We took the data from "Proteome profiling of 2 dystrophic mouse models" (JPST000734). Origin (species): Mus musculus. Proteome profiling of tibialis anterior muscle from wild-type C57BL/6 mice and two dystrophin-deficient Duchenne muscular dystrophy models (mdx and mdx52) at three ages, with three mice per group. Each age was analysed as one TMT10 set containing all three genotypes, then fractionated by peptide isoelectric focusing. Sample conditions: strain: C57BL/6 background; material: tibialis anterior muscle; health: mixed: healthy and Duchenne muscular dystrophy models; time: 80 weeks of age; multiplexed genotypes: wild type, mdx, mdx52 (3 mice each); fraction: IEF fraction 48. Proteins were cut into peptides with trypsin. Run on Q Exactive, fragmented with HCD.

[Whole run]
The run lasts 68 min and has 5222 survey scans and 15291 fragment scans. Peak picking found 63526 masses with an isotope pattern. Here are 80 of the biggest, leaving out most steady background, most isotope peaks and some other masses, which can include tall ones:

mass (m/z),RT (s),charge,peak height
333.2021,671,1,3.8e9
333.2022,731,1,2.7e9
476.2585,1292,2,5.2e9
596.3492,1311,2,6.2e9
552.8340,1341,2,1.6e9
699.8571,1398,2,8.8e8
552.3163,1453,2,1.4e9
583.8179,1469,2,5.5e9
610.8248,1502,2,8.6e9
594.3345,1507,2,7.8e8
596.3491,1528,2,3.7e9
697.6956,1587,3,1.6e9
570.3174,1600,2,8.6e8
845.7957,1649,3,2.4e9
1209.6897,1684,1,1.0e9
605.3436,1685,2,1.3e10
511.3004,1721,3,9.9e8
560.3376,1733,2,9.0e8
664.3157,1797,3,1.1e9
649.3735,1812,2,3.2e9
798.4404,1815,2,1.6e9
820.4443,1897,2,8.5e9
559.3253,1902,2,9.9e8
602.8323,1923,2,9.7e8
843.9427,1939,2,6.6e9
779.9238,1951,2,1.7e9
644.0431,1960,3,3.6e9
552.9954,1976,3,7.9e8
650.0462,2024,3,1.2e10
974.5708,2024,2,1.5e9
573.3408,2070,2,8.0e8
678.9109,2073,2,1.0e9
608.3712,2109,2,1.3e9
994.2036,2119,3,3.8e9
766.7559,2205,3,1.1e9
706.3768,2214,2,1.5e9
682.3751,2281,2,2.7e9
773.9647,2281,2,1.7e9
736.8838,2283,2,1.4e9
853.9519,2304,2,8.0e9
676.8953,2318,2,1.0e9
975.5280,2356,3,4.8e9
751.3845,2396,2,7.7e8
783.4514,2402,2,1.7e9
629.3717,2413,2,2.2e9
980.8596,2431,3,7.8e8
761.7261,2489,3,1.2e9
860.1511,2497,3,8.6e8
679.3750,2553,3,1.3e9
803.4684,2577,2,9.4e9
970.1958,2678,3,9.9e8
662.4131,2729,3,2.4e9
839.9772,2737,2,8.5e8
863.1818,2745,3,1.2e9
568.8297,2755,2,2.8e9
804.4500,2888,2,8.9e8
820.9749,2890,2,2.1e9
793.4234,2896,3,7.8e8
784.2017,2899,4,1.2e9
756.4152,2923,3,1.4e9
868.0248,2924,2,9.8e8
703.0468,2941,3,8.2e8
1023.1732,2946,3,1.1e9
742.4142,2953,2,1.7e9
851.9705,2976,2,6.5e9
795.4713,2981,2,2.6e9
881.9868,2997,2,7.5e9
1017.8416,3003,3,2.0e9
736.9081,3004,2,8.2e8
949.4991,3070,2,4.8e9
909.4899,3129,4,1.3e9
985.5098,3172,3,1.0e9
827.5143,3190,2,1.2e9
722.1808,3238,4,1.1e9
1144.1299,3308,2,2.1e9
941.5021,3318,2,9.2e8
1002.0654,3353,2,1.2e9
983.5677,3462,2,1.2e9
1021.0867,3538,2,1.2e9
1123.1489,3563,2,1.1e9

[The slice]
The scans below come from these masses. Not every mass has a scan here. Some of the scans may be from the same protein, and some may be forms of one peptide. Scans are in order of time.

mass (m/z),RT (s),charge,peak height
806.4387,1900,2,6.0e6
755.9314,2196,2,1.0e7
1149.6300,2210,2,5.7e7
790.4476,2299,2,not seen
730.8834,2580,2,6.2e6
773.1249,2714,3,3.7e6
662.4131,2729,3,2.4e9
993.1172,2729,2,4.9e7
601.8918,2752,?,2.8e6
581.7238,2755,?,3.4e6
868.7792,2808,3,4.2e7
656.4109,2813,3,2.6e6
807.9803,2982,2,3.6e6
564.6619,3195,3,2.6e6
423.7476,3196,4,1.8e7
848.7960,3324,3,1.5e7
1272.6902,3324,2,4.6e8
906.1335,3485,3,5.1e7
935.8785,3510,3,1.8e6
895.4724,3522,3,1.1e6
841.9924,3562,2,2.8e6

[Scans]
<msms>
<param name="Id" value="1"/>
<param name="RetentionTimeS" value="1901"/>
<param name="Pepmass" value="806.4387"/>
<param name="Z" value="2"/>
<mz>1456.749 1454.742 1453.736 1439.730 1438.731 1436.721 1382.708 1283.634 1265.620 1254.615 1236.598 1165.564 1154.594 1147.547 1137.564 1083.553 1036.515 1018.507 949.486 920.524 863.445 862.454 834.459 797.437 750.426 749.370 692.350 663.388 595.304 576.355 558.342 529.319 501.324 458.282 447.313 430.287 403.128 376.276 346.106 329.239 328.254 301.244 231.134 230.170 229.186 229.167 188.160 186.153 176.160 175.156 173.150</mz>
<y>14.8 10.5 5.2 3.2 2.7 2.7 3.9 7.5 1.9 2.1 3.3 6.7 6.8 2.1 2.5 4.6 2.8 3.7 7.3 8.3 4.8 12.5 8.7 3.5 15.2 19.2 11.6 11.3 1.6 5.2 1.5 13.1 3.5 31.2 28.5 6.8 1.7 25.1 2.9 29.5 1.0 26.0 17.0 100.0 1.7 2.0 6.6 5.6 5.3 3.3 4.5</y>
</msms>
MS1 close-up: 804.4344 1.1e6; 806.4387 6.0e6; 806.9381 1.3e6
What it could be:
1. (tmt)-VEAM(diox)GISSEAK(tmt) (0.90)
Protein: Titin (Ttn, A2ASS6)
Peak assignments:
m/z 230.170: intact tag
m/z 458.282: b2
m/z 329.239: b1
m/z 447.313: y2
m/z 301.244: a1
m/z 376.276: y1
m/z 749.370: b5
m/z 750.426: y5
m/z 529.319: b3
m/z 862.454: b6
m/z 692.350: b4
m/z 663.388: y4
m/z 834.459: a6
m/z 920.524: y7
m/z 1283.634: y10
m/z 949.486: b7
m/z 1154.594: y9
m/z 430.287: a2
m/z 1165.564: b9
m/z 576.355: y3
m/z 1083.553: y8
m/z 1018.507: b8-H2O
m/z 501.324: a3
m/z 797.437: precursor-H2O 2+
m/z 1236.598: b10
m/z 1036.515: b8
m/z 1137.564: y9-NH3
m/z 1147.547: b9-H2O
m/z 1265.620: y10-H2O
m/z 558.342: y3-H2O

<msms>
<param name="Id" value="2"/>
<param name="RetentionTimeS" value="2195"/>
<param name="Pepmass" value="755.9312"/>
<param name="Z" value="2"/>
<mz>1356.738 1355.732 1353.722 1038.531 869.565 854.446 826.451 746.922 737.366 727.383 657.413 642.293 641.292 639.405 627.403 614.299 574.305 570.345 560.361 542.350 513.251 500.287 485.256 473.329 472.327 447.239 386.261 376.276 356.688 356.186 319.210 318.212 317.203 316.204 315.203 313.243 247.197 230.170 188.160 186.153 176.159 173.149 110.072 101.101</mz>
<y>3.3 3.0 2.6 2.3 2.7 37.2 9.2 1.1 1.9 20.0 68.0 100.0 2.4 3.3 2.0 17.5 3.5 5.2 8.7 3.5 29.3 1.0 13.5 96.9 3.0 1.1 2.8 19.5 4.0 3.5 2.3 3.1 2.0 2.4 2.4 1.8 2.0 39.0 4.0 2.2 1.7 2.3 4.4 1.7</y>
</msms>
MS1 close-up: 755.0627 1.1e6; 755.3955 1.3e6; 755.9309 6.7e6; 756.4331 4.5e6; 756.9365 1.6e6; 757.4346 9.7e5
What it could be:
1. (tmt)-D(-h2o)GEEIVPSPK(tmt) (0.75)
2. (tmt)-DGE(-h2o)EIVPSPK(tmt) (0.15)
The peaks do not settle the modification site.
Protein: Titin (Ttn, A2ASS6)
Peak assignments under the best match:
m/z 642.293: b4
m/z 473.329: y2
m/z 657.413: y4
m/z 230.170: intact tag
m/z 854.446: b6
m/z 513.251: b3
m/z 376.276: y1
m/z 614.299: a4
m/z 485.256: a3
m/z 826.451: a6
m/z 560.361: y3
m/z 542.350: y3-H2O
m/z 639.405: y4-H2O
m/z 869.565: y6
m/z 1038.531: b8
m/z 737.366: b5-H2O
m/z 746.922: precursor-H2O 2+

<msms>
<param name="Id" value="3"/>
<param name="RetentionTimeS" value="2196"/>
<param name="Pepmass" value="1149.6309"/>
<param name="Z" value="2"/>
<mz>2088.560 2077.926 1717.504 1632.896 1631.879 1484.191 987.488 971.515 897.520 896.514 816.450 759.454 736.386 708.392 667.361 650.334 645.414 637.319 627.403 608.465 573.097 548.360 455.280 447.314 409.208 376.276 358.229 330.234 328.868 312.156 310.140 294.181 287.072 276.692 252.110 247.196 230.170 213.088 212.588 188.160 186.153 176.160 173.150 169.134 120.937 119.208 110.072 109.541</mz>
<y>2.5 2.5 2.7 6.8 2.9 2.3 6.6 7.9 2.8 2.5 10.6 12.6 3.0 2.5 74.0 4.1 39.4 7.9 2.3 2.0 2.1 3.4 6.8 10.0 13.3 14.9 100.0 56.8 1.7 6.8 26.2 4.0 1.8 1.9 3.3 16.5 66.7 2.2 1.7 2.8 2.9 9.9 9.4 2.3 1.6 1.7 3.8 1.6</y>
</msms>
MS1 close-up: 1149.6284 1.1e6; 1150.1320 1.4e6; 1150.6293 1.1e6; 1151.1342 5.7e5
What it could be:
1. (tmt)-QPPDPPVDVEVHNPTAK(tmt) (0.99)
Protein: Titin (Ttn, A2ASS6)
Peak assignments:
m/z 358.229: b1
m/z 667.361: b4
m/z 230.170: intact tag
m/z 330.234: a1
m/z 645.414: y4
m/z 310.140: internal-PPD
m/z 376.276: y1
m/z 409.208: internal-DPPV
m/z 759.454: y5
m/z 816.450: y13 2+
m/z 447.314: y2
m/z 637.319: internal-PPVDVE
m/z 455.280: b2
m/z 312.156: internal-PVD
m/z 650.334: b4-NH3
m/z 294.181: internal-PPV
m/z 110.072: Imm-H
m/z 548.360: y3
m/z 252.110: internal-HN
m/z 897.520: y6 isotope
m/z 896.514: y6
m/z 627.403: y4-H2O
m/z 213.088: internal-PD

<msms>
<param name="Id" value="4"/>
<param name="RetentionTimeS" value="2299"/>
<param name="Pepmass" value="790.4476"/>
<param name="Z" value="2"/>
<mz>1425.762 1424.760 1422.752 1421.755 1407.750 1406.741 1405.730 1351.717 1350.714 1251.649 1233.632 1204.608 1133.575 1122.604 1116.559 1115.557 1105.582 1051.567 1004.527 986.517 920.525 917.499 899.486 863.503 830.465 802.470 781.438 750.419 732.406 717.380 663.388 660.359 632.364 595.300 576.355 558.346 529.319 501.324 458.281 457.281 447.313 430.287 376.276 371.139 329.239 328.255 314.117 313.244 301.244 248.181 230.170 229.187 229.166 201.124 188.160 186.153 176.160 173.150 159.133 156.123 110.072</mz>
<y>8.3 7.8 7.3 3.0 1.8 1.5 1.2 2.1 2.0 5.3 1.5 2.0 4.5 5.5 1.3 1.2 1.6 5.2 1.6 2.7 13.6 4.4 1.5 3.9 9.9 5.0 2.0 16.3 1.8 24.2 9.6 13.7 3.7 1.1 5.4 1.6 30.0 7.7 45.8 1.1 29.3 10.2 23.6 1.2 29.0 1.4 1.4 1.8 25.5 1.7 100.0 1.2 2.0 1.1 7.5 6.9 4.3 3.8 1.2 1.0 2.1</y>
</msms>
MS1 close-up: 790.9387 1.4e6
Compared with scan 1, the neutral mass is about 31.98 Da lighter. The peaks in common include scan 1's b2, b3, y1, y2, y3, y4, y5 and y7. Shifted by that mass: scan 1's b4 to 660.359, b5 to 717.380, b6 to 830.465, b7 to 917.499, b8 to 1004.527.
What it could be:
1. (tmt)-VEAMGISSEAK(tmt) (0.90)
Protein: Titin (Ttn, A2ASS6)
Peak assignments:
m/z 230.170: intact tag
m/z 458.281: b2
m/z 529.319: b3
m/z 447.313: y2
m/z 329.239: b1
m/z 301.244: a1
m/z 717.380: b5
m/z 376.276: y1
m/z 750.419: y5
m/z 660.359: b4
m/z 920.525: y7
m/z 430.287: a2
m/z 830.465: b6
m/z 663.388: y4
m/z 501.324: a3
m/z 1122.604: y9
m/z 576.355: y3
m/z 1251.649: y10
m/z 1051.567: y8
m/z 802.470: a6
m/z 1133.575: b9
m/z 917.499: b7
m/z 863.503: y6
m/z 632.364: a4
m/z 986.517: b8-H2O
m/z 1204.608: b10
m/z 781.438: precursor-H2O 2+
m/z 732.406: y5-H2O
m/z 1105.582: y9-NH3
m/z 1004.527: b8
m/z 558.346: y3-H2O
m/z 1233.632: y10-H2O
m/z 899.486: b7-H2O
m/z 1116.559: b9-H2O isotope
m/z 1115.557: b9-H2O
m/z 201.124: internal-IS

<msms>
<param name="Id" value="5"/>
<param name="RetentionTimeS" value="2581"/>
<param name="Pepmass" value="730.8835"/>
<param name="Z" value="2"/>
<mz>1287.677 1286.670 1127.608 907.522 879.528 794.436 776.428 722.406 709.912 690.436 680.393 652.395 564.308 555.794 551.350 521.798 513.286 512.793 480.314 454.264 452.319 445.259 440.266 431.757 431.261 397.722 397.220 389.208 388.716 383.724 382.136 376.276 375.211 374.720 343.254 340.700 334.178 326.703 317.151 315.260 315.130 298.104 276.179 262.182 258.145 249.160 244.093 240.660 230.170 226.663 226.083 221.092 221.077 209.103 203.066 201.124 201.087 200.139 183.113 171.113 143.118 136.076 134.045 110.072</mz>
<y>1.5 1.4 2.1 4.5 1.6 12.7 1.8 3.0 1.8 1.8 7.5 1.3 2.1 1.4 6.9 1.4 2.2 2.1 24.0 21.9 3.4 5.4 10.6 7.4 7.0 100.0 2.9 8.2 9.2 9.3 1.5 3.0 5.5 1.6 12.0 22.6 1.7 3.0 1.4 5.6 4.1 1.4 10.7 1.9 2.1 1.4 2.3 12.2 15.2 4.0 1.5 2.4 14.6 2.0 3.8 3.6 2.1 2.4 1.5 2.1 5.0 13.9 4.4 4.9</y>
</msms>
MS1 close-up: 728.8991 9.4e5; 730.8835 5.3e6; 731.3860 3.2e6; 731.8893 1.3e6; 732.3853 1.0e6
What it could be:
1. (tmt)-IHAENLYGISD (0.99)
Protein: Titin (Ttn, A2ASS6)
Peak assignments:
m/z 397.722: b5 2+
m/z 480.314: b2
m/z 454.264: b6 2+
m/z 230.170: intact tag
m/z 221.077: y2
m/z 136.076: Imm-Y
m/z 794.436: b5
m/z 343.254: b1
m/z 388.716: b5-H2O 2+
m/z 389.208: b5-NH3 2+
m/z 680.393: b4
m/z 551.350: b3
m/z 315.260: a1
m/z 445.259: b6-H2O 2+
m/z 143.118: internal-GI-CO
m/z 110.072: Imm-H
m/z 907.522: b6
m/z 134.045: y1
m/z 315.130: internal-AEN
m/z 203.066: y2-H2O
m/z 201.124: internal-IS
m/z 452.319: a2
m/z 221.092: internal-YG
m/z 244.093: internal-EN
m/z 201.087: internal-AE
m/z 564.308: b8 2+
m/z 171.113: internal-GI
m/z 258.145: internal-GIS
m/z 1127.608: b8
m/z 209.103: internal-HA
m/z 776.428: b5-H2O
m/z 334.178: internal-LYG
m/z 879.528: a6
m/z 183.113: internal-IS-H2O
m/z 226.083: internal-EN-H2O
m/z 555.794: b8-NH3 2+
m/z 652.395: a4

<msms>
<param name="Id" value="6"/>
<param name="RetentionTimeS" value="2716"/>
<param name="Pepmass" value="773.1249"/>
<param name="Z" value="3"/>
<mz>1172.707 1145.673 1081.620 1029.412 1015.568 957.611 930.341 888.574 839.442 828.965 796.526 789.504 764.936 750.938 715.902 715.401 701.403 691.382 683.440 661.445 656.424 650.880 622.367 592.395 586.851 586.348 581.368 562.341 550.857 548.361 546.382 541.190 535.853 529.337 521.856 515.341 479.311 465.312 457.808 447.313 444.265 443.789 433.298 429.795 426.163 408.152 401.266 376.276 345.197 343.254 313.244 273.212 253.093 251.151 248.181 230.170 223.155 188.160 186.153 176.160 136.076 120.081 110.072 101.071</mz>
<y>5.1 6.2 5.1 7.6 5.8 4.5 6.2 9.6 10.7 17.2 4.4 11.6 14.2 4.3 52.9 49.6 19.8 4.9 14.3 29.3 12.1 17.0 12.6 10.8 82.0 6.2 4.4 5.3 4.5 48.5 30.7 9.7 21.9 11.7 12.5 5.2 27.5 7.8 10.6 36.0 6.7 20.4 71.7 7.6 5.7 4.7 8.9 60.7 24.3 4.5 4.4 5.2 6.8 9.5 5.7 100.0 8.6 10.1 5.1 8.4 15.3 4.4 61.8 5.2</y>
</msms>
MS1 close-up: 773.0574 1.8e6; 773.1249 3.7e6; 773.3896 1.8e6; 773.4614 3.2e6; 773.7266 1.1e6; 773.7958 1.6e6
What it could be:
1. (tmt)-DVK(tmt)LE(me)DAGEVQLTAK(tmt) (0.85)
Protein: Titin (Ttn, A2ASS6)
Peak assignments:
m/z 230.170: intact tag
m/z 586.851: b6 2+
m/z 376.276: y1
m/z 715.902: b9 2+ isotope
m/z 715.401: b9 2+
m/z 548.361: y3
m/z 447.313: y2
m/z 661.445: y4
m/z 345.197: b1
m/z 828.965: b11 2+
m/z 650.880: b8 2+
m/z 764.936: b10 2+
m/z 622.367: b7 2+
m/z 529.337: b5 2+
m/z 789.504: y5
m/z 457.808: b4 2+
m/z 888.574: y6
m/z 401.266: b3 2+
m/z 444.265: b2
m/z 1145.673: y9
m/z 101.071: Imm-Q

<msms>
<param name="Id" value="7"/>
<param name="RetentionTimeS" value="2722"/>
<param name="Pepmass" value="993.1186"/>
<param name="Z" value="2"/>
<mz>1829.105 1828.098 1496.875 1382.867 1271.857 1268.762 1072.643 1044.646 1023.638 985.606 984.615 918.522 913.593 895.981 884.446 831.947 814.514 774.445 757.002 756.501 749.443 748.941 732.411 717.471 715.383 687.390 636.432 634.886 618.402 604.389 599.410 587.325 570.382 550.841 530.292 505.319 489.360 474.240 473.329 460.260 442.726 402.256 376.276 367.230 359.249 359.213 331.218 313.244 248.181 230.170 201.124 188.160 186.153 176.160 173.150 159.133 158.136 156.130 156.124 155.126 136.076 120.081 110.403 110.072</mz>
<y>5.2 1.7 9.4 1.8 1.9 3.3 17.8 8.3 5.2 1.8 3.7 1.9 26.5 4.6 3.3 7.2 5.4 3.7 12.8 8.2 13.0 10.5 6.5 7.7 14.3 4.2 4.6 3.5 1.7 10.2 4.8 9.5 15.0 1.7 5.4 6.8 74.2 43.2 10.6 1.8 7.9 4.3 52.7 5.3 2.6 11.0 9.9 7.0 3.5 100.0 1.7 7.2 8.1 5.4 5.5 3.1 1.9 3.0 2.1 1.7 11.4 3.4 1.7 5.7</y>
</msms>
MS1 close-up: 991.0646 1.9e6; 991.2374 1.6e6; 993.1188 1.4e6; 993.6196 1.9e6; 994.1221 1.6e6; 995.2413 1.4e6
What it could be:
1. (tmt)-EDLQK(tmt)PVLDLK(tmt) (0.99)
Protein: Titin (Ttn, A2ASS6)
Peak assignments:
m/z 230.170: intact tag
m/z 489.360: y2
m/z 376.276: y1
m/z 474.240: b2
m/z 913.593: y6
m/z 1072.643: b5
m/z 715.383: b4
m/z 749.443: b9 2+ isotope
m/z 757.002: y9 2+ isotope
m/z 359.213: b1
m/z 748.941: b9 2+
m/z 604.389: y3
m/z 331.218: a1
m/z 587.325: b3
m/z 1496.875: b9
m/z 1044.646: a5
m/z 756.501: y9 2+
m/z 717.471: y4
m/z 599.410: internal-LQK(tmt)
m/z 687.390: a4
m/z 634.886: b7 2+
m/z 1268.762: b7
m/z 359.249: y1-NH3

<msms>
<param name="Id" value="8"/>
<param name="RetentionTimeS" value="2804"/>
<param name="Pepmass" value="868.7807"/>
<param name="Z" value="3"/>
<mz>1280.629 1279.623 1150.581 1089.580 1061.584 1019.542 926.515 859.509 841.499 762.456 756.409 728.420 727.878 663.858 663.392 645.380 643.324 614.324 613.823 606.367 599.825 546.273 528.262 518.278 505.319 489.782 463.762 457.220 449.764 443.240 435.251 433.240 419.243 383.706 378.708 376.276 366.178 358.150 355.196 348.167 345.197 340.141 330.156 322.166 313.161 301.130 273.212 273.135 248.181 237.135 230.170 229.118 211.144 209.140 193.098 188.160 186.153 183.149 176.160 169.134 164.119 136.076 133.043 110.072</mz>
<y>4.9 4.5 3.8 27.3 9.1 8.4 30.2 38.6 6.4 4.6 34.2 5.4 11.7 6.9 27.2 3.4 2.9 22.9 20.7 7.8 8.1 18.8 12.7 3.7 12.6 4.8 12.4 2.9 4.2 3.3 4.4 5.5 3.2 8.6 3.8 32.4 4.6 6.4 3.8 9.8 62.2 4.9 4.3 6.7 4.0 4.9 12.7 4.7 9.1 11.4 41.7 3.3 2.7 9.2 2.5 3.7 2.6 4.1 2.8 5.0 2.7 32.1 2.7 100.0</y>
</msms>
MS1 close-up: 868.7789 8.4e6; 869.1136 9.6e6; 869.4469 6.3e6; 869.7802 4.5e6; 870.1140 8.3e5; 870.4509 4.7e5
What it could be:
1. (tmt)-N(deam)GGSPIIGYHVEMC(cam)PVGTEK(tmt) (0.99)
Protein: Titin (Ttn, A2ASS6)
Peak assignments:
m/z 110.072: Imm-H
m/z 345.197: b1
m/z 230.170: intact tag
m/z 859.509: y6
m/z 756.409: b6
m/z 376.276: y1
m/z 136.076: Imm-Y
m/z 926.515: b8
m/z 1089.580: b9
m/z 663.392: y4
m/z 614.324: b10 2+ isotope
m/z 613.823: b10 2+
m/z 546.273: b4
m/z 528.262: b4-H2O
m/z 505.319: y2
m/z 727.878: b12 2+
m/z 237.135: internal-HV
m/z 348.167: internal-HVE-H2O
m/z 209.140: internal-HV-CO
m/z 1061.584: a9
m/z 1019.542: y7
m/z 606.367: y3
m/z 358.150: internal-GYH
m/z 841.499: y6-H2O
m/z 1280.629: y9 isotope
m/z 301.130: internal-YH
m/z 273.135: internal-YH-CO
m/z 366.178: internal-HVE
m/z 762.456: y5
m/z 1279.623: y9
m/z 183.149: internal-PI-CO
m/z 355.196: internal-GSPI
m/z 1150.581: y8
m/z 518.278: a4
m/z 645.380: y4-H2O
m/z 229.118: internal-VE
m/z 457.220: internal-GYHV
m/z 643.324: b5
m/z 211.144: internal-PI
m/z 133.043: Imm-C(cam)

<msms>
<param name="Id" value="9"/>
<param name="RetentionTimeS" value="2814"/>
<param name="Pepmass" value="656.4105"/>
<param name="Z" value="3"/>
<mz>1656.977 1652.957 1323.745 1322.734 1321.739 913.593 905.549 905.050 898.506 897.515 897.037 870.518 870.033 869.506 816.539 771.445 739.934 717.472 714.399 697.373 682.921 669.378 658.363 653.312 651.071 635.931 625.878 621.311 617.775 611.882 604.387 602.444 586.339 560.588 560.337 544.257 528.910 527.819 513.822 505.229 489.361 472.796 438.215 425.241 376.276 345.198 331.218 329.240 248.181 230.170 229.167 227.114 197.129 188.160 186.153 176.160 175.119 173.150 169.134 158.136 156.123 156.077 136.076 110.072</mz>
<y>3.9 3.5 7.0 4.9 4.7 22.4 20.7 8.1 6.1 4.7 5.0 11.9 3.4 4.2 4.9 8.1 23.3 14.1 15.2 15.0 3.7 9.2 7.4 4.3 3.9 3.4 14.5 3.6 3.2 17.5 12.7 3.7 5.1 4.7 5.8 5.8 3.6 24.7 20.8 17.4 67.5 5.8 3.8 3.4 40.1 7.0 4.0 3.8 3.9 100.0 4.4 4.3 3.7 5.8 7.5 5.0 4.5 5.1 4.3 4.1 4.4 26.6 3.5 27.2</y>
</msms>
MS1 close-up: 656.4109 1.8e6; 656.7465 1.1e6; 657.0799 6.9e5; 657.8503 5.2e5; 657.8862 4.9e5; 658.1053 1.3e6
Relative to scan 7, this peptide measures about 18.01 Da lighter. Recurring here: scan 7's y1, y2, y3, y4 and y6. Moved by the same mass, divided by the ion's charge: scan 7's b4 to 697.373, b7 2+ to 625.878, b9 2+ to 739.934.
What it could be:
1. (tmt)-ED(-h2o)LQK(tmt)PVLDLK(tmt) (0.75)
2. (tmt)-E(-h2o)DLQK(tmt)PVLDLK(tmt) (0.15)
The peaks do not settle the modification site.
Protein: Titin (Ttn, A2ASS6)
Peak assignments under the best match:
m/z 230.170: intact tag
m/z 489.361: y2
m/z 376.276: y1
m/z 527.819: b5 2+
m/z 739.934: b9 2+
m/z 913.593: y6
m/z 697.373: b4
m/z 625.878: b7 2+
m/z 717.472: y4
m/z 604.387: y3
m/z 669.378: a4
m/z 816.539: y5
m/z 331.218: a1
m/z 438.215: b2-H2O
m/z 425.241: internal-PVLD
m/z 635.931: y7 2+

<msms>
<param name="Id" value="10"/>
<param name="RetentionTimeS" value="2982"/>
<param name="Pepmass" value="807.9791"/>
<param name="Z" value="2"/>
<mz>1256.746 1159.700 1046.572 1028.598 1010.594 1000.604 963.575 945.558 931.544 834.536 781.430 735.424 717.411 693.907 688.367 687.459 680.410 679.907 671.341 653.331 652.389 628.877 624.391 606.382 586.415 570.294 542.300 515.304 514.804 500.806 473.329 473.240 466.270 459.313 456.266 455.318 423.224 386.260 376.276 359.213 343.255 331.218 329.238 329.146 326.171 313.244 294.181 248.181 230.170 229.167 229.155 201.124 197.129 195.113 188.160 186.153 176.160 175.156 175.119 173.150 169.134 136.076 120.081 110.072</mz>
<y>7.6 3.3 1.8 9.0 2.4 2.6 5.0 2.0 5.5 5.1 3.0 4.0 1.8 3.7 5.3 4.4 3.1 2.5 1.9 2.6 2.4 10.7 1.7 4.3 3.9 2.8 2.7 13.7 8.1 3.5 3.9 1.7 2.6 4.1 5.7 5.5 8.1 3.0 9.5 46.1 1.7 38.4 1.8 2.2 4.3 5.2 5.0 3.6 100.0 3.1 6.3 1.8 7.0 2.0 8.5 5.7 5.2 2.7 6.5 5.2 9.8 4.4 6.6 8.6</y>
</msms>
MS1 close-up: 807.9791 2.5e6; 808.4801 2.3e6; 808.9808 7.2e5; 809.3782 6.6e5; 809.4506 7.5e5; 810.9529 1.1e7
What it could be:
1. (tmt)-EPPVEFTK(tmt)PL (0.99)
Protein: Titin (Ttn, A2ASS6)
Peak assignments:
m/z 230.170: intact tag
m/z 359.213: b1
m/z 331.218: a1
m/z 628.877: y9 2+
m/z 423.224: internal-PPVE
m/z 1256.746: y9
m/z 120.081: Imm-F
m/z 229.155: y2
m/z 456.266: b2
m/z 931.544: internal-PVEFTK(tmt)
m/z 834.536: y5
m/z 294.181: internal-PPV
m/z 963.575: y6
m/z 687.459: y4
m/z 606.382: internal-FTK(tmt)
m/z 326.171: internal-PVE
m/z 735.424: internal-EFTK(tmt)
m/z 586.415: y3
m/z 693.907: b8 2+
m/z 1159.700: y8
m/z 781.430: b5
m/z 570.294: internal-PPVEF
m/z 652.389: b4
m/z 945.558: y6-H2O
m/z 671.341: internal-PPVEFT
m/z 624.391: a4
m/z 473.240: internal-PVEF

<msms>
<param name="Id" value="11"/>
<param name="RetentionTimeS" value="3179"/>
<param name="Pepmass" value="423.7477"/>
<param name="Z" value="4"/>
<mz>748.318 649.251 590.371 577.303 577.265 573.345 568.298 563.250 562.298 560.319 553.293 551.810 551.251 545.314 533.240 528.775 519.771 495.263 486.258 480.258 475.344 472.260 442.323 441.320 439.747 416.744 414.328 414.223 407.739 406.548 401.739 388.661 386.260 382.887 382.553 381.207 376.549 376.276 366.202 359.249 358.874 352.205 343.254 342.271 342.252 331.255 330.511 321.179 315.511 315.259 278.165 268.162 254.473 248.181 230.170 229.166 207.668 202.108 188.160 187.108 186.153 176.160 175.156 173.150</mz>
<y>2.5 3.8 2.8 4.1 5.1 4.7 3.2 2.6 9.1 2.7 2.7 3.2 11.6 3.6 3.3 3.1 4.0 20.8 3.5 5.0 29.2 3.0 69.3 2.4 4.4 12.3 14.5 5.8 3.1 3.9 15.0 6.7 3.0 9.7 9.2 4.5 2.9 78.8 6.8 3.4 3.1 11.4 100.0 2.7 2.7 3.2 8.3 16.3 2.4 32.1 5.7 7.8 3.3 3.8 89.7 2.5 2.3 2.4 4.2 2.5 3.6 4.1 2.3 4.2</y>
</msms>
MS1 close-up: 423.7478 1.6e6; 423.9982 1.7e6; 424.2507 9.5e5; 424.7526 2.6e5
What it could be:
1. (tmt)-LVPPSVELDVK(tmt) with a calcium ion in place of two protons (+37.947 Da); the site is not settled (0.90)
Protein: Titin (Ttn, A2ASS6)
Peak assignments:
m/z 343.254: b1
m/z 230.170: intact tag
m/z 376.276: y1
m/z 442.323: b2
m/z 315.259: a1
m/z 475.344: y2
m/z 414.328: a2
m/z 573.345: y3-NH3
m/z 577.303: y8 2+
m/z 519.771: y7-H2O 2+
m/z 359.249: y1-NH3
m/z 568.298: y8-H2O 2+
m/z 528.775: y7 2+
m/z 590.371: y3
m/z 187.108: internal-SV

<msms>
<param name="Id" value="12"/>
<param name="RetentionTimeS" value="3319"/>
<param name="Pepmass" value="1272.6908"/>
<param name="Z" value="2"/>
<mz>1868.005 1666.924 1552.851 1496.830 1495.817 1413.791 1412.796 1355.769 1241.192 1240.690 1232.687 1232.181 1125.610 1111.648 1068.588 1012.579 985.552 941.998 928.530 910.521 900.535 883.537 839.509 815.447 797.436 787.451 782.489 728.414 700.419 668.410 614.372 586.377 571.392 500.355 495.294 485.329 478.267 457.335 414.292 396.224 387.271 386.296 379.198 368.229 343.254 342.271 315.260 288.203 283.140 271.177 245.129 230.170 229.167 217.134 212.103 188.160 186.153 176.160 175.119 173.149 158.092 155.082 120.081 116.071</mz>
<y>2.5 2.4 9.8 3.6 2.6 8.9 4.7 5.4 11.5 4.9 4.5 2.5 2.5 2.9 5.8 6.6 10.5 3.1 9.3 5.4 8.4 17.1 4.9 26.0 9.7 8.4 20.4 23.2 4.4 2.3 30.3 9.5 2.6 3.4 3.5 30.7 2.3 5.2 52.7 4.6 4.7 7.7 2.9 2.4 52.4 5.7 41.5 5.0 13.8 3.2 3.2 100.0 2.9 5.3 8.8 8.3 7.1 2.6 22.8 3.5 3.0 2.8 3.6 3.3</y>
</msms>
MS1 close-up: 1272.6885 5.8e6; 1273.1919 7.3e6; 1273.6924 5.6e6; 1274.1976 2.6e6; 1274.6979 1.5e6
What it could be:
1. (tmt)-IAAENSIGM(ox)GPFVETPNALVIR (0.99)
Protein: Titin (Ttn, A2ASS6)
Peak assignments:
m/z 230.170: intact tag
m/z 414.292: b2
m/z 343.254: b1
m/z 315.260: a1
m/z 485.329: b3
m/z 614.372: b4
m/z 815.447: b6
m/z 728.414: b5
m/z 175.119: y1
m/z 782.489: y7
m/z 883.537: y8
m/z 283.140: internal-PNA
m/z 1241.192: precursor-CH4SO 2+ isotope
m/z 985.552: b8
m/z 1552.851: y15-CH4SO
m/z 797.436: b6-H2O
m/z 586.377: a4
m/z 928.530: b7
m/z 212.103: internal-PN
m/z 787.451: a6
m/z 900.535: a7
m/z 386.296: a2
m/z 1012.579: y9
m/z 1068.588: b9-CH4SO
m/z 1355.769: y12
m/z 910.521: b7-H2O
m/z 217.134: internal-PF-CO
m/z 457.335: a3
m/z 288.203: y2
m/z 1240.690: precursor-CH4SO 2+
m/z 1412.796: y13
m/z 387.271: y3
m/z 396.224: internal-PNAL
m/z 700.419: a5
m/z 120.081: Imm-F
m/z 495.294: internal-PNALV
m/z 500.355: y4
m/z 245.129: internal-PF
m/z 271.177: y2-NH3
m/z 158.092: y1-NH3
m/z 1111.648: y10
m/z 155.082: internal-GP
m/z 571.392: y5
m/z 1125.610: b10-CH4SO
m/z 668.410: y6-NH3

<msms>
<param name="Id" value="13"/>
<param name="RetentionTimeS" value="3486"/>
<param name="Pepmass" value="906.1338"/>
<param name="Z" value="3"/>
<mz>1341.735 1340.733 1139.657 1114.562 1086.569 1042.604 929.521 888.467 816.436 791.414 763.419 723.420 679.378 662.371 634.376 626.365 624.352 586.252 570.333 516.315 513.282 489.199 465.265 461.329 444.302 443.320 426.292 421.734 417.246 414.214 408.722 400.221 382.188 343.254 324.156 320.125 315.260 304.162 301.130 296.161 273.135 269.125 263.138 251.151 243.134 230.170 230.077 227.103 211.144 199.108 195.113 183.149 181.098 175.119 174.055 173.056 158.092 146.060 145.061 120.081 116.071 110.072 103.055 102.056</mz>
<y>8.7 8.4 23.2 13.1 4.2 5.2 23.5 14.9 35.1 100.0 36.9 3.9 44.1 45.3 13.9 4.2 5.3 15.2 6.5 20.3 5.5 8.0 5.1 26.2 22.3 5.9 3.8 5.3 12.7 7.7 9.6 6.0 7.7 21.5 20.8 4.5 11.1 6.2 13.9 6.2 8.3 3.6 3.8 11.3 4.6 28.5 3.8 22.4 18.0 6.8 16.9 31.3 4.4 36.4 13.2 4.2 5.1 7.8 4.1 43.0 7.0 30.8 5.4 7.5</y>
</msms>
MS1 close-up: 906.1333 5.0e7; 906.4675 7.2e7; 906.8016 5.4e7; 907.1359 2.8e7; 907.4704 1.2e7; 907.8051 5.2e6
What it could be:
1. (tmt)-LTW(diox)EPPEFDGGSPILHYVLER (0.90)
Protein: Titin (Ttn, A2ASS6)
Peak assignments:
m/z 791.414: b4
m/z 662.371: b3
m/z 679.378: y5
m/z 120.081: Imm-F
m/z 763.419: a4
m/z 175.119: y1
m/z 816.436: y6
m/z 183.149: internal-PI-CO
m/z 110.072: Imm-H
m/z 230.170: intact tag
m/z 929.521: y7
m/z 1139.657: y9
m/z 227.103: internal-EP
m/z 444.302: b2
m/z 343.254: b1
m/z 324.156: internal-EPP
m/z 516.315: y4
m/z 211.144: internal-PI
m/z 195.113: internal-PP
m/z 586.252: internal-PPEFD
m/z 888.467: b5
m/z 301.130: internal-HY
m/z 634.376: a3
m/z 1114.562: b7
m/z 417.246: y3
m/z 251.151: internal-LH
m/z 315.260: a1
m/z 408.722: y6 2+
m/z 1341.735: y12 isotope
m/z 1340.733: y12
m/z 273.135: internal-HY-CO
m/z 489.199: internal-PEFD
m/z 414.214: internal-LHY
m/z 102.056: Imm-E
m/z 199.108: internal-EP-CO
m/z 570.333: y9 2+
m/z 304.162: y2
m/z 400.221: y3-NH3
m/z 513.282: internal-LHYV
m/z 624.352: internal-PILHY
m/z 1042.604: y8
m/z 465.265: y7 2+
m/z 158.092: y1-NH3
m/z 243.134: internal-LE
m/z 320.125: internal-TW(diox)
m/z 173.056: internal-DG
m/z 1086.569: a7
m/z 145.061: internal-GS
m/z 723.420: internal-PILHYV
m/z 230.077: internal-DGG
m/z 263.138: internal-YV
m/z 426.292: b2-H2O

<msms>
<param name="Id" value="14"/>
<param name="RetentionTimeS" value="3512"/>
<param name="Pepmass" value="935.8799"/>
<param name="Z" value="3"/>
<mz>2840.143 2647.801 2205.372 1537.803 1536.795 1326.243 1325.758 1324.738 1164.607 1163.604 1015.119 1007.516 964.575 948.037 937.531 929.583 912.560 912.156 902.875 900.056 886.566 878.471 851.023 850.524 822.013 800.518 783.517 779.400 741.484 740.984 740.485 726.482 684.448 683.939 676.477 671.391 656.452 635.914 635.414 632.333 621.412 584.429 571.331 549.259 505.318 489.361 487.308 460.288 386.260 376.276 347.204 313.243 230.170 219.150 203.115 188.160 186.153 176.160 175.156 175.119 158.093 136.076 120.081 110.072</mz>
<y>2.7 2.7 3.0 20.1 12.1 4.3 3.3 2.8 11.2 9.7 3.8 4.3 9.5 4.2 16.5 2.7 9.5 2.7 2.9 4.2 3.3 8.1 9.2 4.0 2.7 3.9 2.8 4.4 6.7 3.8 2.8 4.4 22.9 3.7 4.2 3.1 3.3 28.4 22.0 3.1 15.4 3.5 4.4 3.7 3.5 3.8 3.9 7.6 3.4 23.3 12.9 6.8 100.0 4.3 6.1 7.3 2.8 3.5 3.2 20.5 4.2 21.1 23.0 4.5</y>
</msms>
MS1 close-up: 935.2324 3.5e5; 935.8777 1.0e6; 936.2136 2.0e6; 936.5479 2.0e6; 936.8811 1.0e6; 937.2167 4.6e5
What it could be:
1. (tmt)-LIK(succ)VEK(tmt)PLYGVEVFVGETAR (0.85)
Protein: Titin (Ttn, A2ASS6)
Peak assignments:
m/z 230.170: intact tag
m/z 635.914: b6 2+ isotope
m/z 120.081: Imm-F
m/z 684.448: b3
m/z 635.414: b6 2+
m/z 136.076: Imm-Y
m/z 175.119: y1
m/z 1537.803: y14 isotope
m/z 347.204: y3
m/z 1536.795: y14
m/z 1164.607: y11 isotope
m/z 1163.604: y11
m/z 912.560: b5
m/z 964.575: b12 2+
m/z 878.471: y8
m/z 741.484: b8 2+ 2nd isotope
m/z 779.400: y7
m/z 1007.516: y9
m/z 900.056: b11 2+
m/z 158.093: y1-NH3
m/z 850.524: b10 2+
m/z 740.984: b8 2+ isotope
m/z 683.939: b7 2+
m/z 656.452: a3
m/z 632.333: y6
m/z 740.485: b8 2+
m/z 783.517: b4
m/z 822.013: b9 2+

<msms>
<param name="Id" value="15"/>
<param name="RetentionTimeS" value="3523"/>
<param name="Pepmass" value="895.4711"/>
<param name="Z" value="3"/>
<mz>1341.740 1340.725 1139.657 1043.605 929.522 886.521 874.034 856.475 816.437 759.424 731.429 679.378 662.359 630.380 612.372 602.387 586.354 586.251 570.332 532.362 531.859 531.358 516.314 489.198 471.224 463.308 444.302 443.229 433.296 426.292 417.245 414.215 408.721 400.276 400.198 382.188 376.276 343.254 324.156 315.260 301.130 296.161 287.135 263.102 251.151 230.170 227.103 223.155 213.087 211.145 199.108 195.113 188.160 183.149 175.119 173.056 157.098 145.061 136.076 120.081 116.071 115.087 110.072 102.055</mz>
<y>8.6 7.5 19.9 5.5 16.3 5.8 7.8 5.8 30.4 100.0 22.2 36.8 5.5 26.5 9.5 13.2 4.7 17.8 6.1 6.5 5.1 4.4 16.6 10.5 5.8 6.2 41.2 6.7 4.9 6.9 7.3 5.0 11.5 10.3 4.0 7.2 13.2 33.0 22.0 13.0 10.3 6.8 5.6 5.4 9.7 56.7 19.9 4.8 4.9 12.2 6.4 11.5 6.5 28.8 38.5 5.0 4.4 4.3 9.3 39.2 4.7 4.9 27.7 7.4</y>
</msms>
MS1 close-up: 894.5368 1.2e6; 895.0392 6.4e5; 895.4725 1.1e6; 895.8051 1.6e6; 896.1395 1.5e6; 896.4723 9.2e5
Compared with scan 13, the neutral mass is about 31.99 Da lighter. The peaks in common include scan 13's y4, y5, y6, y6 2+, y7, y9, y9 2+ and y12. Moved by the same mass: scan 13's b3 to 630.380, b4 to 759.424, b5 to 856.475.
What it could be:
1. (tmt)-LTWEPPEFDGGSPILHYVLER (0.99)
Protein: Titin (Ttn, A2ASS6)
Peak assignments:
m/z 759.424: b4
m/z 230.170: intact tag
m/z 444.302: b2
m/z 120.081: Imm-F
m/z 175.119: y1
m/z 679.378: y5
m/z 343.254: b1
m/z 816.437: y6
m/z 183.149: internal-PI-CO
m/z 110.072: Imm-H
m/z 630.380: b3
m/z 731.429: a4
m/z 324.156: internal-EPP
m/z 227.103: internal-EP
m/z 1139.657: y9
m/z 586.251: internal-PPEFD
m/z 516.314: y4
m/z 929.522: y7
m/z 602.387: a3
m/z 315.260: a1
m/z 211.145: internal-PI
m/z 195.113: internal-PP
m/z 408.721: y6 2+
m/z 489.198: internal-PEFD
m/z 301.130: internal-HY
m/z 251.151: internal-LH
m/z 612.372: b3-H2O
m/z 136.076: Imm-Y
m/z 1341.740: y12 isotope
m/z 1340.725: y12
m/z 102.055: Imm-E
m/z 417.245: y3
m/z 426.292: b2-H2O
m/z 199.108: internal-EP-CO
m/z 570.332: y9 2+
m/z 856.475: b5
m/z 471.224: internal-PPEF
m/z 287.135: y2-NH3
m/z 263.102: internal-FD
m/z 173.056: internal-DG
m/z 414.215: internal-LHY
m/z 223.155: internal-LH-CO
m/z 145.061: internal-GS
m/z 400.198: internal-HYV

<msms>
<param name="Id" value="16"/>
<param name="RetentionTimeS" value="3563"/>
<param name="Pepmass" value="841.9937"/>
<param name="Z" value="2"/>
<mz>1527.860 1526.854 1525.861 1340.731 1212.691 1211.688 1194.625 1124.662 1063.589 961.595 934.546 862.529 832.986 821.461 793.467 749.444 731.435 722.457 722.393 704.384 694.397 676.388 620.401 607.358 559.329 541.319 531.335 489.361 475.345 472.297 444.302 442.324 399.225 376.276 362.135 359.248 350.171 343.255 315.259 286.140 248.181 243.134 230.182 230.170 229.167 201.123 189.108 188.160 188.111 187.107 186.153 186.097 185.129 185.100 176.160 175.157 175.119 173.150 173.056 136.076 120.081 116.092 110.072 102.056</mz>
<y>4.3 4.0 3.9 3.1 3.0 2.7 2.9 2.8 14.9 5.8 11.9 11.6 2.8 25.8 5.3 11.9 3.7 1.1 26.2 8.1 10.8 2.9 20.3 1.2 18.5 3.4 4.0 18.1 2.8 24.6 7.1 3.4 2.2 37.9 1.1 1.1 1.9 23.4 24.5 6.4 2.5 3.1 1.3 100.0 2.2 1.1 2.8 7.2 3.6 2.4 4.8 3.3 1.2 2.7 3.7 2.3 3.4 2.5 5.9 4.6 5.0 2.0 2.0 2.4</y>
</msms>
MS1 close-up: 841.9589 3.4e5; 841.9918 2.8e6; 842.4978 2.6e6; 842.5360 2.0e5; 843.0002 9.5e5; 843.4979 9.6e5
What it could be:
1. (tmt)-IESYVIEMLK(tmt) (0.99)
Protein: Titin (Ttn, A2ASS6)
Peak assignments:
m/z 230.170: intact tag
m/z 376.276: y1
m/z 722.393: b4
m/z 821.461: b5
m/z 472.297: b2
m/z 315.259: a1
m/z 343.255: b1
m/z 620.401: y3
m/z 559.329: b3
m/z 489.361: y2
m/z 1063.589: b7
m/z 749.444: y4
m/z 934.546: b6
m/z 862.529: y5
m/z 694.397: a4
m/z 704.384: b4-H2O
m/z 444.302: a2
m/z 961.595: y6
m/z 793.467: a5
m/z 136.076: Imm-Y
m/z 531.335: a3
m/z 731.435: y4-H2O
m/z 541.319: b3-H2O
m/z 1340.731: y9
m/z 243.134: internal-IE
m/z 1212.691: y8 isotope
m/z 1194.625: b8
m/z 1124.662: y7
m/z 832.986: precursor-H2O 2+
m/z 1211.688: y8
m/z 102.056: Imm-E
m/z 350.171: internal-SYV
m/z 359.248: y1-NH3

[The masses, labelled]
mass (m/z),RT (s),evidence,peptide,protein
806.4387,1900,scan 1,(tmt)-VEAM(diox)GISSEAK(tmt),Ttn
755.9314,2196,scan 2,(tmt)-D(-h2o)GEEIVPSPK(tmt) (site uncertain),Ttn
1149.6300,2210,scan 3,(tmt)-QPPDPPVDVEVHNPTAK(tmt),Ttn
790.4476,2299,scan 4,(tmt)-VEAMGISSEAK(tmt),Ttn
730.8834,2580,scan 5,(tmt)-IHAENLYGISD,Ttn
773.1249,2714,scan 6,(tmt)-DVK(tmt)LE(me)DAGEVQLTAK(tmt),Ttn
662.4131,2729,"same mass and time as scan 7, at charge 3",(tmt)-EDLQK(tmt)PVLDLK(tmt),Ttn
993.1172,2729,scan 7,(tmt)-EDLQK(tmt)PVLDLK(tmt),Ttn
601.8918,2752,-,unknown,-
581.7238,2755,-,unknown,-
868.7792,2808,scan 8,(tmt)-N(deam)GGSPIIGYHVEMC(cam)PVGTEK(tmt),Ttn
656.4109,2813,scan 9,(tmt)-ED(-h2o)LQK(tmt)PVLDLK(tmt) (site uncertain),Ttn
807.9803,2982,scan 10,(tmt)-EPPVEFTK(tmt)PL,Ttn
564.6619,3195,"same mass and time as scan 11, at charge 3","(tmt)-LVPPSVELDVK(tmt) plus a calcium ion in place of two protons (+37.947 Da), site not determined",Ttn
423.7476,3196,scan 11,"(tmt)-LVPPSVELDVK(tmt), carrying a calcium ion in place of two protons (+37.947 Da) at an undetermined site",Ttn
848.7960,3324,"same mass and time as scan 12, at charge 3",(tmt)-IAAENSIGM(ox)GPFVETPNALVIR,Ttn
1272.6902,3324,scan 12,(tmt)-IAAENSIGM(ox)GPFVETPNALVIR,Ttn
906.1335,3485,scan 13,(tmt)-LTW(diox)EPPEFDGGSPILHYVLER,Ttn
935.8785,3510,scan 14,(tmt)-LIK(succ)VEK(tmt)PLYGVEVFVGETAR,Ttn
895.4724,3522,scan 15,(tmt)-LTWEPPEFDGGSPILHYVLER,Ttn
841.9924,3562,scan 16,(tmt)-IESYVIEMLK(tmt),Ttn

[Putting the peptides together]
- Scans 1, 2, 3, 4, 5, 6, 7, 8, 9, 10, 11, 12, 13, 14, 15 and 16: 13 peptides of Titin (Ttn, A2ASS6). These scans cover residues 13486-13495, 13539-13558, 13789-13799, 14045-14059, 14071-14080, 15804-15813, 16100-16119, 16287-16307, 16367-16383, 18479-18500, 18775-18785, 19294-19304 and 19985-19995 of its 35213 residues.